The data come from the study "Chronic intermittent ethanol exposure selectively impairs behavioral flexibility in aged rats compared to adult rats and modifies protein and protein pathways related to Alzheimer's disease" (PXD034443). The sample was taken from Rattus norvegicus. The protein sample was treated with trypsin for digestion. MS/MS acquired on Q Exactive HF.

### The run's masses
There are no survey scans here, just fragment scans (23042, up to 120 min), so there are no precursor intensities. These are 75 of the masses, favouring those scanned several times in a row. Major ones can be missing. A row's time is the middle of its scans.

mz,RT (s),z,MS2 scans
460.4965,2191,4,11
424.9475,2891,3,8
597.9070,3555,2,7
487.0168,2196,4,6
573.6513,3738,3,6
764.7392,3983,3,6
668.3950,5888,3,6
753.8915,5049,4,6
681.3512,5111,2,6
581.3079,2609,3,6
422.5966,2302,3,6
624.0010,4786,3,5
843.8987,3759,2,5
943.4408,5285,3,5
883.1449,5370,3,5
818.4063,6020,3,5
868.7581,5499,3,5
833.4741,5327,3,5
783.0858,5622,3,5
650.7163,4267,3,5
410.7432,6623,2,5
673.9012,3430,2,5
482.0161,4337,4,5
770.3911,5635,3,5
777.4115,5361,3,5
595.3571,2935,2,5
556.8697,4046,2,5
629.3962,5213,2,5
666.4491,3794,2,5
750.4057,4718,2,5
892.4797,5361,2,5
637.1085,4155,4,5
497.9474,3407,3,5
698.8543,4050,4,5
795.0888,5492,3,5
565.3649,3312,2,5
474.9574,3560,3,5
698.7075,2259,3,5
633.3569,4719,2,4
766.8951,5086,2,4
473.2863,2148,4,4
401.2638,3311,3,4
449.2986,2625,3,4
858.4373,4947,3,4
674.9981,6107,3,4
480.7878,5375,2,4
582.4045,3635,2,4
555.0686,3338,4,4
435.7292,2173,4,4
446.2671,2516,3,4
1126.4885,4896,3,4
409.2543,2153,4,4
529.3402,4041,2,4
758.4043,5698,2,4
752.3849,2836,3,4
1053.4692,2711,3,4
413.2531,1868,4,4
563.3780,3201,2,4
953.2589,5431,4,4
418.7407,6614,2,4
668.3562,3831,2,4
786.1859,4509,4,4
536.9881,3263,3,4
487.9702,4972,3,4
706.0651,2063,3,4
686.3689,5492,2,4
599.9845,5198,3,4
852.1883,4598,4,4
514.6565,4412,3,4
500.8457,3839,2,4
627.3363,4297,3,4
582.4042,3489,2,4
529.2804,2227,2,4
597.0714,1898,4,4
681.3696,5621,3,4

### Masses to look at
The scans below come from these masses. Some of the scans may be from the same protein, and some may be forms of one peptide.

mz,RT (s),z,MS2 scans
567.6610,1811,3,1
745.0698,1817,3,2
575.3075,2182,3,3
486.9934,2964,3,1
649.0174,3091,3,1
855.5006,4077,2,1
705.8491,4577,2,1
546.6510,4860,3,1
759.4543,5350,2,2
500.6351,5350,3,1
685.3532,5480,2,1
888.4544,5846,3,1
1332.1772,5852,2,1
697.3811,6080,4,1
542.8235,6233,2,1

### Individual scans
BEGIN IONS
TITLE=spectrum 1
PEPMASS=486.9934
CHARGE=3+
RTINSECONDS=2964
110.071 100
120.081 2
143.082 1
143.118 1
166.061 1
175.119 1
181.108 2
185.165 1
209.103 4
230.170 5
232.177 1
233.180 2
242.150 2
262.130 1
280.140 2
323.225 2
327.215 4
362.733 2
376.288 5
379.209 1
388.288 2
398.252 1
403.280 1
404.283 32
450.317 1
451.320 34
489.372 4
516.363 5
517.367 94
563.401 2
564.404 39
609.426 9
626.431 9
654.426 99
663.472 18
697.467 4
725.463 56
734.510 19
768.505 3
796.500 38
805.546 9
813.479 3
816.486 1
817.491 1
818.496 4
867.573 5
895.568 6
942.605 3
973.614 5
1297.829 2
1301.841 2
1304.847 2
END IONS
Ranked matches:
  [TMTpro]-VIHAAVLK[TMTpro], high
Assigned peaks: immonium H at 110.071, int. AA at 143.082, int. HA-CO at 181.108, int. HA at 209.103, int. AAV at 242.150, int. HAA at 280.140, a1 at 376.288, int. HAAV at 379.209, y5^2 at 403.280, b1 at 404.283, y1 at 451.320, a2 at 489.372, b2 at 517.367, y2 at 564.404, a3 at 626.431, b3 at 654.426, y3 at 663.472, a4 at 697.467, b4 at 725.463, y4 at 734.510, a5 at 768.505, b5 at 796.500, y5 at 805.546, a6 at 867.573, b6 at 895.568, y6 at 942.605

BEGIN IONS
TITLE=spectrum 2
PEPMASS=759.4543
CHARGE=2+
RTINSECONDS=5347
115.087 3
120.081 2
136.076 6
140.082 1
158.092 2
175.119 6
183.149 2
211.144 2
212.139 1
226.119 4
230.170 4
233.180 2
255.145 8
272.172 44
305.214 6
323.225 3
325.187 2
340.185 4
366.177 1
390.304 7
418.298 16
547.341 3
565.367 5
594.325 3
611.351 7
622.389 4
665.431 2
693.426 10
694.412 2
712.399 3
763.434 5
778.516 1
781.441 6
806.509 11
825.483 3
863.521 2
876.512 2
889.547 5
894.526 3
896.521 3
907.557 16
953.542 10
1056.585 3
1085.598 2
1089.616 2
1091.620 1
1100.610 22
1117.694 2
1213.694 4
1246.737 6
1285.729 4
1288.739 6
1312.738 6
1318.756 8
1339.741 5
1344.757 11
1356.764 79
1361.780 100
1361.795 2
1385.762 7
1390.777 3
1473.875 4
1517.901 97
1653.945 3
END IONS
Ranked matches:
  [TMTpro]-LFGALTPLEPR, high
Assigned peaks: immonium F at 120.081, y1-NH3 at 158.092, y1 at 175.119, y2-NH3 at 255.145, y2 at 272.172, cleaved tag at 305.214, int. PLE at 340.185, a1 at 390.304, b1 at 418.298, b2 at 565.367, y5-NH3 at 594.325, y5 at 611.351, b3 at 622.389, a4 at 665.431, b4 at 693.426, y6 at 712.399, a5 at 778.516, b5 at 806.509, y7 at 825.483, b6-H2O at 889.547, y8 at 896.521, b6 at 907.557, y9 at 953.542, y10 at 1100.610, b8 at 1117.694, b9 at 1246.737, prec at 1517.901

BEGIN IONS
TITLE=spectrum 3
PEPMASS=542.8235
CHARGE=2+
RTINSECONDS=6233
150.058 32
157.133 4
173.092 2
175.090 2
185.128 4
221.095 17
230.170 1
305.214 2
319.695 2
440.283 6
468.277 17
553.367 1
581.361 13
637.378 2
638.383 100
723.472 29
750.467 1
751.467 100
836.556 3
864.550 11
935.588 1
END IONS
Ranked matches:
  [TMTpro]-YLGLLAM, high
Assigned peaks: y1 at 150.058, int. LA-CO at 157.133, int. LA at 185.128, y2 at 221.095, cleaved tag at 305.214, a1 at 440.283, b1 at 468.277, a2 at 553.367, b2 at 581.361, b3 at 638.383, a4 at 723.472, b4 at 751.467, a5 at 836.556, b5 at 864.550, b6 at 935.588

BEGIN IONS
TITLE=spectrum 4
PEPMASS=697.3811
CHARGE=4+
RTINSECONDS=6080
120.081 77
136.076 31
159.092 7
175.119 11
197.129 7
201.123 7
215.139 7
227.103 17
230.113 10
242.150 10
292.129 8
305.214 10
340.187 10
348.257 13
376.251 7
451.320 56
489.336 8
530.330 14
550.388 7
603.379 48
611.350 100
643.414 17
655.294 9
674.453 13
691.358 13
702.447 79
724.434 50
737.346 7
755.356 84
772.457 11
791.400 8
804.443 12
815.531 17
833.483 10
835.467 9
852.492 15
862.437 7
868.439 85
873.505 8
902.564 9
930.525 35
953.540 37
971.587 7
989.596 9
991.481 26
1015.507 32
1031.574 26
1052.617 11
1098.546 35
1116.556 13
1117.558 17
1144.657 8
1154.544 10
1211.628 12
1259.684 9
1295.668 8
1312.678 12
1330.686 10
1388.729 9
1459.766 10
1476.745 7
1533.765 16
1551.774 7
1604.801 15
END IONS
Ranked matches:
  [TMTpro]-M[Oxidation]SSELFTLTYGALVTQLC[Carbamidomethyl]K[TMTpro], high
Assigned peaks: immonium F at 120.081, immonium Y at 136.076, int. TL-H2O at 197.129, int. VT at 201.123, int. TL at 215.139, int. TQ at 230.113, int. QL at 242.150, int. YGA at 292.129, cleaved tag at 305.214, y1 at 451.320, y2 at 611.350, b4-CH4SO at 691.358, y3 at 724.434, b4-H2O at 737.346, b4 at 755.356, b5-CH4SO at 804.443, y4-NH3 at 835.467, y4 at 852.492, b5 at 868.439, y5 at 953.540, b6 at 1015.507, y6 at 1052.617, b7-H2O at 1098.546, b7 at 1116.556, b7+i at 1117.558, b8-H2O at 1211.628, b9-H2O at 1312.678, b9 at 1330.686

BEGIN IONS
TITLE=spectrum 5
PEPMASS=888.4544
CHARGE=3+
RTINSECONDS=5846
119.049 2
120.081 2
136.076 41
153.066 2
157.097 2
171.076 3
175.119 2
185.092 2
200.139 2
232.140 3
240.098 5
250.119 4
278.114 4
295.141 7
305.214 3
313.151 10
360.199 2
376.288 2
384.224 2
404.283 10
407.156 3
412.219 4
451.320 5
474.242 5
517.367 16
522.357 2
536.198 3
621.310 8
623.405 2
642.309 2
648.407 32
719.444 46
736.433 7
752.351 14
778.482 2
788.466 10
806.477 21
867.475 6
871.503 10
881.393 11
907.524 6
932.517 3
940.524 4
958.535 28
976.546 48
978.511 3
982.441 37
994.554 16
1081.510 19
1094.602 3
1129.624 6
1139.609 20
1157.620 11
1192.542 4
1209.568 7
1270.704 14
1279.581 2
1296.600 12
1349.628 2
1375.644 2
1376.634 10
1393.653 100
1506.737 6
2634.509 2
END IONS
Ranked matches:
  [TMTpro]-VLMASTSYLPSQVTEMFNQGR, high
Assigned peaks: immonium F at 120.081, immonium Y at 136.076, int. PS-CO at 157.097, y1 at 175.119, int. PS at 185.092, y2 at 232.140, int. PSQ-H2O at 295.141, cleaved tag at 305.214, int. PSQ at 313.151, y3 at 360.199, a1 at 376.288, b1 at 404.283, int. PSQV at 412.219, y4 at 474.242, b2 at 517.367, y5 at 621.310, int. PSQVTE at 642.309, b3 at 648.407, b4 at 719.444, y6 at 752.351, a5 at 778.482, b5-H2O at 788.466, b5 at 806.477, y7 at 881.393, b6 at 907.524, b7-H2O at 976.546, y8 at 982.441, b7 at 994.554, y9 at 1081.510, a8 at 1129.624, b8-H2O at 1139.609, b8 at 1157.620, y10-NH3 at 1192.542, y10 at 1209.568, b9 at 1270.704, y11-NH3 at 1279.581, y11 at 1296.600, y12-H2O at 1375.644, y12-NH3 at 1376.634, y12 at 1393.653, y13 at 1506.737

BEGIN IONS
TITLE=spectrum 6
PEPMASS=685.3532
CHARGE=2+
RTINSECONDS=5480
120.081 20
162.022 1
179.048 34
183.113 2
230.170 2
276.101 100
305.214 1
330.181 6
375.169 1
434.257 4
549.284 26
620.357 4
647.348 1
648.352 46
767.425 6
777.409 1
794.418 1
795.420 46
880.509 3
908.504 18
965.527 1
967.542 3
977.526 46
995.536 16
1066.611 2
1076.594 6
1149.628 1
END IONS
Ranked matches:
  [TMTpro]-EDVFLSVPC[Carbamidomethyl], high
Assigned peaks: immonium F at 120.081, y1 at 179.048, y2 at 276.101, cleaved tag at 305.214, y3 at 375.169, b1 at 434.257, b2 at 549.284, a3 at 620.357, b3 at 648.352, a4 at 767.425, b4-H2O at 777.409, b4 at 795.420, a5 at 880.509, b5 at 908.504, a6 at 967.542, b6-H2O at 977.526, b6 at 995.536, b7-H2O at 1076.594

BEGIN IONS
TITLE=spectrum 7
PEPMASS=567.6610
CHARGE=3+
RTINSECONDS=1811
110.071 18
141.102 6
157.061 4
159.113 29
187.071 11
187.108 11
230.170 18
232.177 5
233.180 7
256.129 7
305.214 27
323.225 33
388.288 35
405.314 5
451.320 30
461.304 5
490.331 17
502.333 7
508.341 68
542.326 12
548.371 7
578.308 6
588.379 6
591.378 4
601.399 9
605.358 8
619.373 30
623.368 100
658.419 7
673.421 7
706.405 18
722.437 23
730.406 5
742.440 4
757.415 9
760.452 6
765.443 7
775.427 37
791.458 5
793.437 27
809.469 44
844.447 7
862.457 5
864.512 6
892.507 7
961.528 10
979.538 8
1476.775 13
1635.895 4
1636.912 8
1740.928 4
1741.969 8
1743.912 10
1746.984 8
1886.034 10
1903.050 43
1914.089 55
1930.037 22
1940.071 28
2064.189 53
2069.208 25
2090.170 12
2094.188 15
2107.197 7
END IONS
Ranked matches:
  K[TMTpro]GESSVSVDGK[TMTpro], high
Assigned peaks: int. SV-CO at 159.113, int. GE at 187.071, int. SV at 187.108, cleaved tag at 305.214, a1 at 405.314, y1 at 451.320, b2 at 490.331, y2 at 508.341, a3 at 591.378, y3-H2O at 605.358, b3 at 619.373, y3 at 623.368, b4 at 706.405, y4 at 722.437, a5 at 765.443, b5-H2O at 775.427, y5-H2O at 791.458, b5 at 793.437, y5 at 809.469, a6 at 864.512, b6 at 892.507, b7-H2O at 961.528, b7 at 979.538

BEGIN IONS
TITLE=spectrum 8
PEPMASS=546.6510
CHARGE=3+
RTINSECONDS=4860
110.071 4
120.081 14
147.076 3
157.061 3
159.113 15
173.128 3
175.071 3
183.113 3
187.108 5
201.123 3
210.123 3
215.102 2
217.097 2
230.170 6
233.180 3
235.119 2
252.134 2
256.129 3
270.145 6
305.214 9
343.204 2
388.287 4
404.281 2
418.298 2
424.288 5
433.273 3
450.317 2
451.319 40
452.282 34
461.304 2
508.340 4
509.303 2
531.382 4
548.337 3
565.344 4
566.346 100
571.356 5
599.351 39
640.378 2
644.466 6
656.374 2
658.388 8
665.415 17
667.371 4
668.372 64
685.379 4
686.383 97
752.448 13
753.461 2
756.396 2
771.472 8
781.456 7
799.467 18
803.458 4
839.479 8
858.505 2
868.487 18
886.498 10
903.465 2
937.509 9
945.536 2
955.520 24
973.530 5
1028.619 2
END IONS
Ranked matches:
  [TMTpro]-FFSLSSVDK[TMTpro], high
Assigned peaks: immonium F at 120.081, int. SS-CO at 147.076, int. SS-H2O at 157.061, int. SV-CO at 159.113, int. SL-CO at 173.128, int. SS at 175.071, int. SL-H2O at 183.113, int. SV at 187.108, int. SL at 201.123, int. VD at 215.102, cleaved tag at 305.214, a1 at 424.288, y1 at 451.319, b1 at 452.282, y2-H2O at 548.337, y2 at 566.346, a2 at 571.356, b2 at 599.351, a3 at 658.388, y3 at 665.415, b3-H2O at 668.372, b3 at 686.383, y4 at 752.448, a4 at 771.472, b4-H2O at 781.456, b4 at 799.467, y5 at 839.479, a5 at 858.505, b5-H2O at 868.487, b5 at 886.498, a6 at 945.536, b6-H2O at 955.520, b6 at 973.530

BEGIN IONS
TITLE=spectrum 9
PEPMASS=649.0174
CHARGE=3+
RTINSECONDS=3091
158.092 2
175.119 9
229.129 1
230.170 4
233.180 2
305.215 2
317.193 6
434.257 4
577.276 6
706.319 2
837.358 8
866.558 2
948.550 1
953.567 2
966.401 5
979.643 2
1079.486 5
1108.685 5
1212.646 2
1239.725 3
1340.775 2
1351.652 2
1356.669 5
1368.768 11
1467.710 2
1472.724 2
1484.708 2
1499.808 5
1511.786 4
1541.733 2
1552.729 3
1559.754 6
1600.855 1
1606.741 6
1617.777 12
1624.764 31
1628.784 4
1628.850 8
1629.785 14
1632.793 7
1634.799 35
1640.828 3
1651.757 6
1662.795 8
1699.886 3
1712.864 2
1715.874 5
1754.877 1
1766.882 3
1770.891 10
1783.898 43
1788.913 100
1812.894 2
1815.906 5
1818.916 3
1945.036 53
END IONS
Ranked matches:
  [TMTpro]-EK[TMTpro]LEMEMEAAR, high
Assigned peaks: y1-NH3 at 158.092, y1 at 175.119, y2-NH3 at 229.129, cleaved tag at 305.215, y3 at 317.193, b1 at 434.257, y5 at 577.276, y6 at 706.319, y7 at 837.358, b2 at 866.558, y8 at 966.401, b3 at 979.643, y9 at 1079.486, b4 at 1108.685, b5 at 1239.725, a6 at 1340.775, b6 at 1368.768, b7 at 1499.808, y10 at 1511.786, a8 at 1600.855, b8 at 1628.850, b9 at 1699.886, prec at 1945.036

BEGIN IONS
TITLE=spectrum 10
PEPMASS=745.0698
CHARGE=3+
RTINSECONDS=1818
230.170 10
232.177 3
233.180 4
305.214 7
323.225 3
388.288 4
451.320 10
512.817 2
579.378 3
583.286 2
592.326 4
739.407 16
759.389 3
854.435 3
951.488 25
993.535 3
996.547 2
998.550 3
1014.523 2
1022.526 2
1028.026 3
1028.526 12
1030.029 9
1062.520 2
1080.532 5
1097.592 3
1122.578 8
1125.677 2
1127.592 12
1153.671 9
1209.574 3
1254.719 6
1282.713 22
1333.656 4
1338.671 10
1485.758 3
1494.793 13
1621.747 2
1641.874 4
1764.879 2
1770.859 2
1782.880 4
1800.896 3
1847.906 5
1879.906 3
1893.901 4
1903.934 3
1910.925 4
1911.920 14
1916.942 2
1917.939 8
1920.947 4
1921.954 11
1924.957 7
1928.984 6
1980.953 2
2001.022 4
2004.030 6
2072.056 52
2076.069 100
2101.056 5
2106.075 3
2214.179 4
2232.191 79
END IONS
Ranked matches:
  [TMTpro]-GTEK[TMTpro]EEPDC[Carbamidomethyl]QK[TMTpro], high
Assigned peaks: cleaved tag at 305.214, y1 at 451.320, b4^2 at 512.817, y2 at 579.378, b3 at 592.326, y3 at 739.407, y4 at 854.435, y5 at 951.488, y6-H2O at 1062.520, y6 at 1080.532, a5 at 1125.677, b5 at 1153.671, y7 at 1209.574, a6 at 1254.719, b6 at 1282.713, b8 at 1494.793, y8 at 1641.874, b10-H2O at 1764.879, b10 at 1782.880

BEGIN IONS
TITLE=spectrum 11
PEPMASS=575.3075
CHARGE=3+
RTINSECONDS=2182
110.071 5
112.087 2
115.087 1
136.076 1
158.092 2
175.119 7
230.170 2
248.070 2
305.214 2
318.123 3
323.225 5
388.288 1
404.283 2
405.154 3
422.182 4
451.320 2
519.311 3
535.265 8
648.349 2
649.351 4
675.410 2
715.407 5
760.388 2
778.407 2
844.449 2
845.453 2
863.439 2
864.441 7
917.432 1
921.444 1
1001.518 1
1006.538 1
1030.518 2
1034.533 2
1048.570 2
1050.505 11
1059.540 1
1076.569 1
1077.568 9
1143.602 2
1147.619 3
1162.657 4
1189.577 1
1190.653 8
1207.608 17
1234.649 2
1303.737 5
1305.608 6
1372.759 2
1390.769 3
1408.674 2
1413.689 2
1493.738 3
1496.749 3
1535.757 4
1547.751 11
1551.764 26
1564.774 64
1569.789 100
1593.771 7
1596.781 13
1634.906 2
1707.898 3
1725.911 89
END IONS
Ranked matches:
  [TMTpro]-VDRGESQILSC[Carbamidomethyl]R, fairly high
Assigned peaks: immonium R-NH3 at 112.087, y1-NH3 at 158.092, y1 at 175.119, cleaved tag at 305.214, y2-NH3 at 318.123, b1 at 404.283, y3-NH3 at 405.154, y3 at 422.182, b2 at 519.311, y4 at 535.265, y5 at 648.349, b3 at 675.410, b4-NH3 at 715.407, b5-NH3 at 844.449, b5-NH3+i at 845.453, y7 at 863.439, a7 at 1048.570, b7-NH3 at 1059.540, b7 at 1076.569

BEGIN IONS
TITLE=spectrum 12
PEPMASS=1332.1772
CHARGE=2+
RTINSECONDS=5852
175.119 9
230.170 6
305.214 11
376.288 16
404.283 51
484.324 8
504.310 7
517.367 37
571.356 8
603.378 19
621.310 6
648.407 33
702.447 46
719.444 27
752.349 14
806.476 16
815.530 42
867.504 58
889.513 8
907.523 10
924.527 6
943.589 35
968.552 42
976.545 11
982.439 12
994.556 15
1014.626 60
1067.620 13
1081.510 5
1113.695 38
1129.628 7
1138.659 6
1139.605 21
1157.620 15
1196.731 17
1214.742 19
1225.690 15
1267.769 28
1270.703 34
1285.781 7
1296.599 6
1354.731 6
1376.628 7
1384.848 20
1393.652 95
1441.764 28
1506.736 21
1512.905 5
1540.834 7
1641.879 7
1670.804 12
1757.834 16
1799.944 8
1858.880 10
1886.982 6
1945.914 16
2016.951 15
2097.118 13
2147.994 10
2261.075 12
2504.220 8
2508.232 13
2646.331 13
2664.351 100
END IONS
The same neutral mass as scan 5, in a different charge state and at about the same time. Recurring here: that scan's y1, y5, y6, y8, y9, y11, y12 and y13.
Ranked matches:
  [TMTpro]-VLMASTSYLPSQVTEMFNQGR, high
Assigned peaks: y1 at 175.119, cleaved tag at 305.214, a1 at 376.288, b1 at 404.283, b2 at 517.367, y5 at 621.310, b3 at 648.407, b4 at 719.444, y6 at 752.349, b5 at 806.476, b6-H2O at 889.513, b6 at 907.523, b7-H2O at 976.545, y8 at 982.439, b7 at 994.556, y9 at 1081.510, a8 at 1129.628, b8-H2O at 1139.605, b8 at 1157.620, b9 at 1270.703, y11 at 1296.599, y12-NH3 at 1376.628, y12 at 1393.652, y13 at 1506.736

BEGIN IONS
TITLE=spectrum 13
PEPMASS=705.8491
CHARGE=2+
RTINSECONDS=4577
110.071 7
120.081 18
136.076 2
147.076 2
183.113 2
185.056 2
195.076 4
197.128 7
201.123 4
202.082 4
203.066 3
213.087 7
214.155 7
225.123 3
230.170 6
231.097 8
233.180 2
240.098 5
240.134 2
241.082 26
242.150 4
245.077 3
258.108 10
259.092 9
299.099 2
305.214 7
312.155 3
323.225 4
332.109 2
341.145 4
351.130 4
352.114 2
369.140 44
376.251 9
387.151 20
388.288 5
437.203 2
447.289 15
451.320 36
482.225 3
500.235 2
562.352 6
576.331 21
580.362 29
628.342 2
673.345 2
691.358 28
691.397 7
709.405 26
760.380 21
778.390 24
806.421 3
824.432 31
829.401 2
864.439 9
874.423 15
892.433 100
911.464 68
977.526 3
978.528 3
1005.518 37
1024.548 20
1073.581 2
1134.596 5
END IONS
Ranked matches:
  EQELSEDEK[TMTpro], low
  EQELSEEDK[TMTpro], very low
Two adjacent residues could be the other way round.
Assigned peaks under the best match: b2-H2O at 240.098, b2-NH3 at 241.082, b2 at 258.108, cleaved tag at 305.214, int. SED at 332.109, b3-H2O at 369.140, b3 at 387.151, y1 at 451.320, b4-H2O at 482.225, b4 at 500.235, y2-H2O at 562.352, y2 at 580.362, y4-H2O at 806.421, y4 at 824.432, y5 at 911.464, y6 at 1024.548

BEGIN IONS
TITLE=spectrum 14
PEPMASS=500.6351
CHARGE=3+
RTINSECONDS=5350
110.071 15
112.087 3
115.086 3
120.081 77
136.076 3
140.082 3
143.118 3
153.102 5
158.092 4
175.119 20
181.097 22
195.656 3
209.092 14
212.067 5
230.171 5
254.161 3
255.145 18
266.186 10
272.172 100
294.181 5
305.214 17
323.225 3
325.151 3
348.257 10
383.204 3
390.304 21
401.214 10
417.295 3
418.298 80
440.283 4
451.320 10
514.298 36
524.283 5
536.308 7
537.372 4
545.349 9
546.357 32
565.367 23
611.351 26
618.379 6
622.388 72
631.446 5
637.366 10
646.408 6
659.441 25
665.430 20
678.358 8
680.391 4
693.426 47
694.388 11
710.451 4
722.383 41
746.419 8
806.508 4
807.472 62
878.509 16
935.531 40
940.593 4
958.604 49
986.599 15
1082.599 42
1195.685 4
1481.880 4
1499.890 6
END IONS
Against scan 2, the neutral mass is about 18.01 Da lighter. Recurring here: scan 2's b1, b2, b3, b4, b5, y1, y2 and y5. Moved by the same mass: that scan's y6 to 694.388, y7 to 807.472, y8 to 878.509, y9 to 935.531, y10 to 1082.599.
Ranked matches:
  [TMTpro]-LFGALT[Dehydrated]PLEPR, fairly high
Assigned peaks: immonium R-NH3 at 112.087, immonium F at 120.081, int. T[Dehydrated]P-CO at 153.102, y1-NH3 at 158.092, y1 at 175.119, int. T[Dehydrated]P at 181.097, y2-H2O at 254.161, y2-NH3 at 255.145, y2 at 272.172, int. LT[Dehydrated]P at 294.181, cleaved tag at 305.214, y3-H2O at 383.204, a1 at 390.304, y3 at 401.214, b1 at 418.298, y4 at 514.298, a2 at 537.372, b2 at 565.367, y5 at 611.351, b3 at 622.388, a4 at 665.430, b4 at 693.426, y6 at 694.388, b5 at 806.508, y7 at 807.472, y8 at 878.509, y9 at 935.531, a7 at 958.604, b7 at 986.599, y10 at 1082.599, prec at 1499.890

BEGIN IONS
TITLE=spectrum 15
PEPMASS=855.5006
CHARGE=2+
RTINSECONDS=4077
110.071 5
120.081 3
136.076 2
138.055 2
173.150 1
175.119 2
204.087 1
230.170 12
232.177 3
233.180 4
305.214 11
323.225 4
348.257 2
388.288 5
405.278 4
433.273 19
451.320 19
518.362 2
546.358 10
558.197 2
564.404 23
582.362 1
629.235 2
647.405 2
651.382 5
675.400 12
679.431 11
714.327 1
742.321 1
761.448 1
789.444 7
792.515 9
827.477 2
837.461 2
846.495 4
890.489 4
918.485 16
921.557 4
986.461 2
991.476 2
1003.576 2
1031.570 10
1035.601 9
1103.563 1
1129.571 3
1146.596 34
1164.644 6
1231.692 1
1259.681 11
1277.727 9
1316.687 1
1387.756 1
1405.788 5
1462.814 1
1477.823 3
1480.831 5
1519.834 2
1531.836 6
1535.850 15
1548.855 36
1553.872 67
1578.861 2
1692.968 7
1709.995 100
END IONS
Ranked matches:
  [TMTpro]-QLENELDLK[TMTpro], high
Assigned peaks: cleaved tag at 305.214, a1 at 405.278, b1 at 433.273, y1 at 451.320, a2 at 518.362, b2 at 546.358, y2 at 564.404, a3 at 647.405, b3 at 675.400, y3 at 679.431, a4 at 761.448, b4 at 789.444, y4 at 792.515, prec-H2O^2 at 846.495, a5 at 890.489, b5 at 918.485, y5 at 921.557, a6 at 1003.576, b6 at 1031.570, y6 at 1035.601, b7-NH3 at 1129.571, b7 at 1146.596, y7 at 1164.644, a8 at 1231.692, b8 at 1259.681, y8 at 1277.727, prec at 1709.995

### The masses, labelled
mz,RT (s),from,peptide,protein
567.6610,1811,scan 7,K[TMTpro]GESSVSVDGK[TMTpro],Ap3d1
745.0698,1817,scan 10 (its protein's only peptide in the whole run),[TMTpro]-GTEK[TMTpro]EEPDC[Carbamidomethyl]QK[TMTpro],Acbd4 (rests on one peptide)
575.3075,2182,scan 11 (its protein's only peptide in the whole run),[TMTpro]-VDRGESQILSC[Carbamidomethyl]R,Slc14a1 (rests on one peptide)
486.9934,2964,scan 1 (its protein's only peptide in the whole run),[TMTpro]-VIHAAVLK[TMTpro],Rab3 GTPase-activating protein catalytic subunit (A6IBW4) (rests on one peptide)
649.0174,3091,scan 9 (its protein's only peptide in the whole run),[TMTpro]-EK[TMTpro]LEMEMEAAR,Nono (rests on one peptide)
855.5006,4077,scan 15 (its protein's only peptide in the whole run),[TMTpro]-QLENELDLK[TMTpro],Gosr1 (rests on one peptide)
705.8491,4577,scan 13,EQELSEDEK[TMTpro] (only a guess),-
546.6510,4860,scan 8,[TMTpro]-FFSLSSVDK[TMTpro],Wipi2
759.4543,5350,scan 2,[TMTpro]-LFGALTPLEPR,Ap3d1
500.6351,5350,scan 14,[TMTpro]-LFGALT[Dehydrated]PLEPR,Ap3d1
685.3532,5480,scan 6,[TMTpro]-EDVFLSVPC[Carbamidomethyl],Ldha
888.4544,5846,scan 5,[TMTpro]-VLMASTSYLPSQVTEMFNQGR,Wipi2
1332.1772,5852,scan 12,[TMTpro]-VLMASTSYLPSQVTEMFNQGR,Wipi2
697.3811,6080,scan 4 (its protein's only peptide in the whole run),[TMTpro]-M[Oxidation]SSELFTLTYGALVTQLC[Carbamidomethyl]K[TMTpro],Trappc3 (rests on one peptide)
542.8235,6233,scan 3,[TMTpro]-YLGLLAM,Ap3d1

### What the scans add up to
- Scans 2, 3, 7 and 14: 3 peptides of AP-3 complex subunit delta-1 (Ap3d1, F7F0K5). These scans cover residues 244-254, 321-327 and 1173-1183 of its 1204 residues.
- Scans 5, 8 and 12: 2 peptides of WD repeat domain phosphoinositide-interacting protein 2 (Wipi2, Q6AY57). These scans cover residues 37-45 and 280-300 of its 445 residues.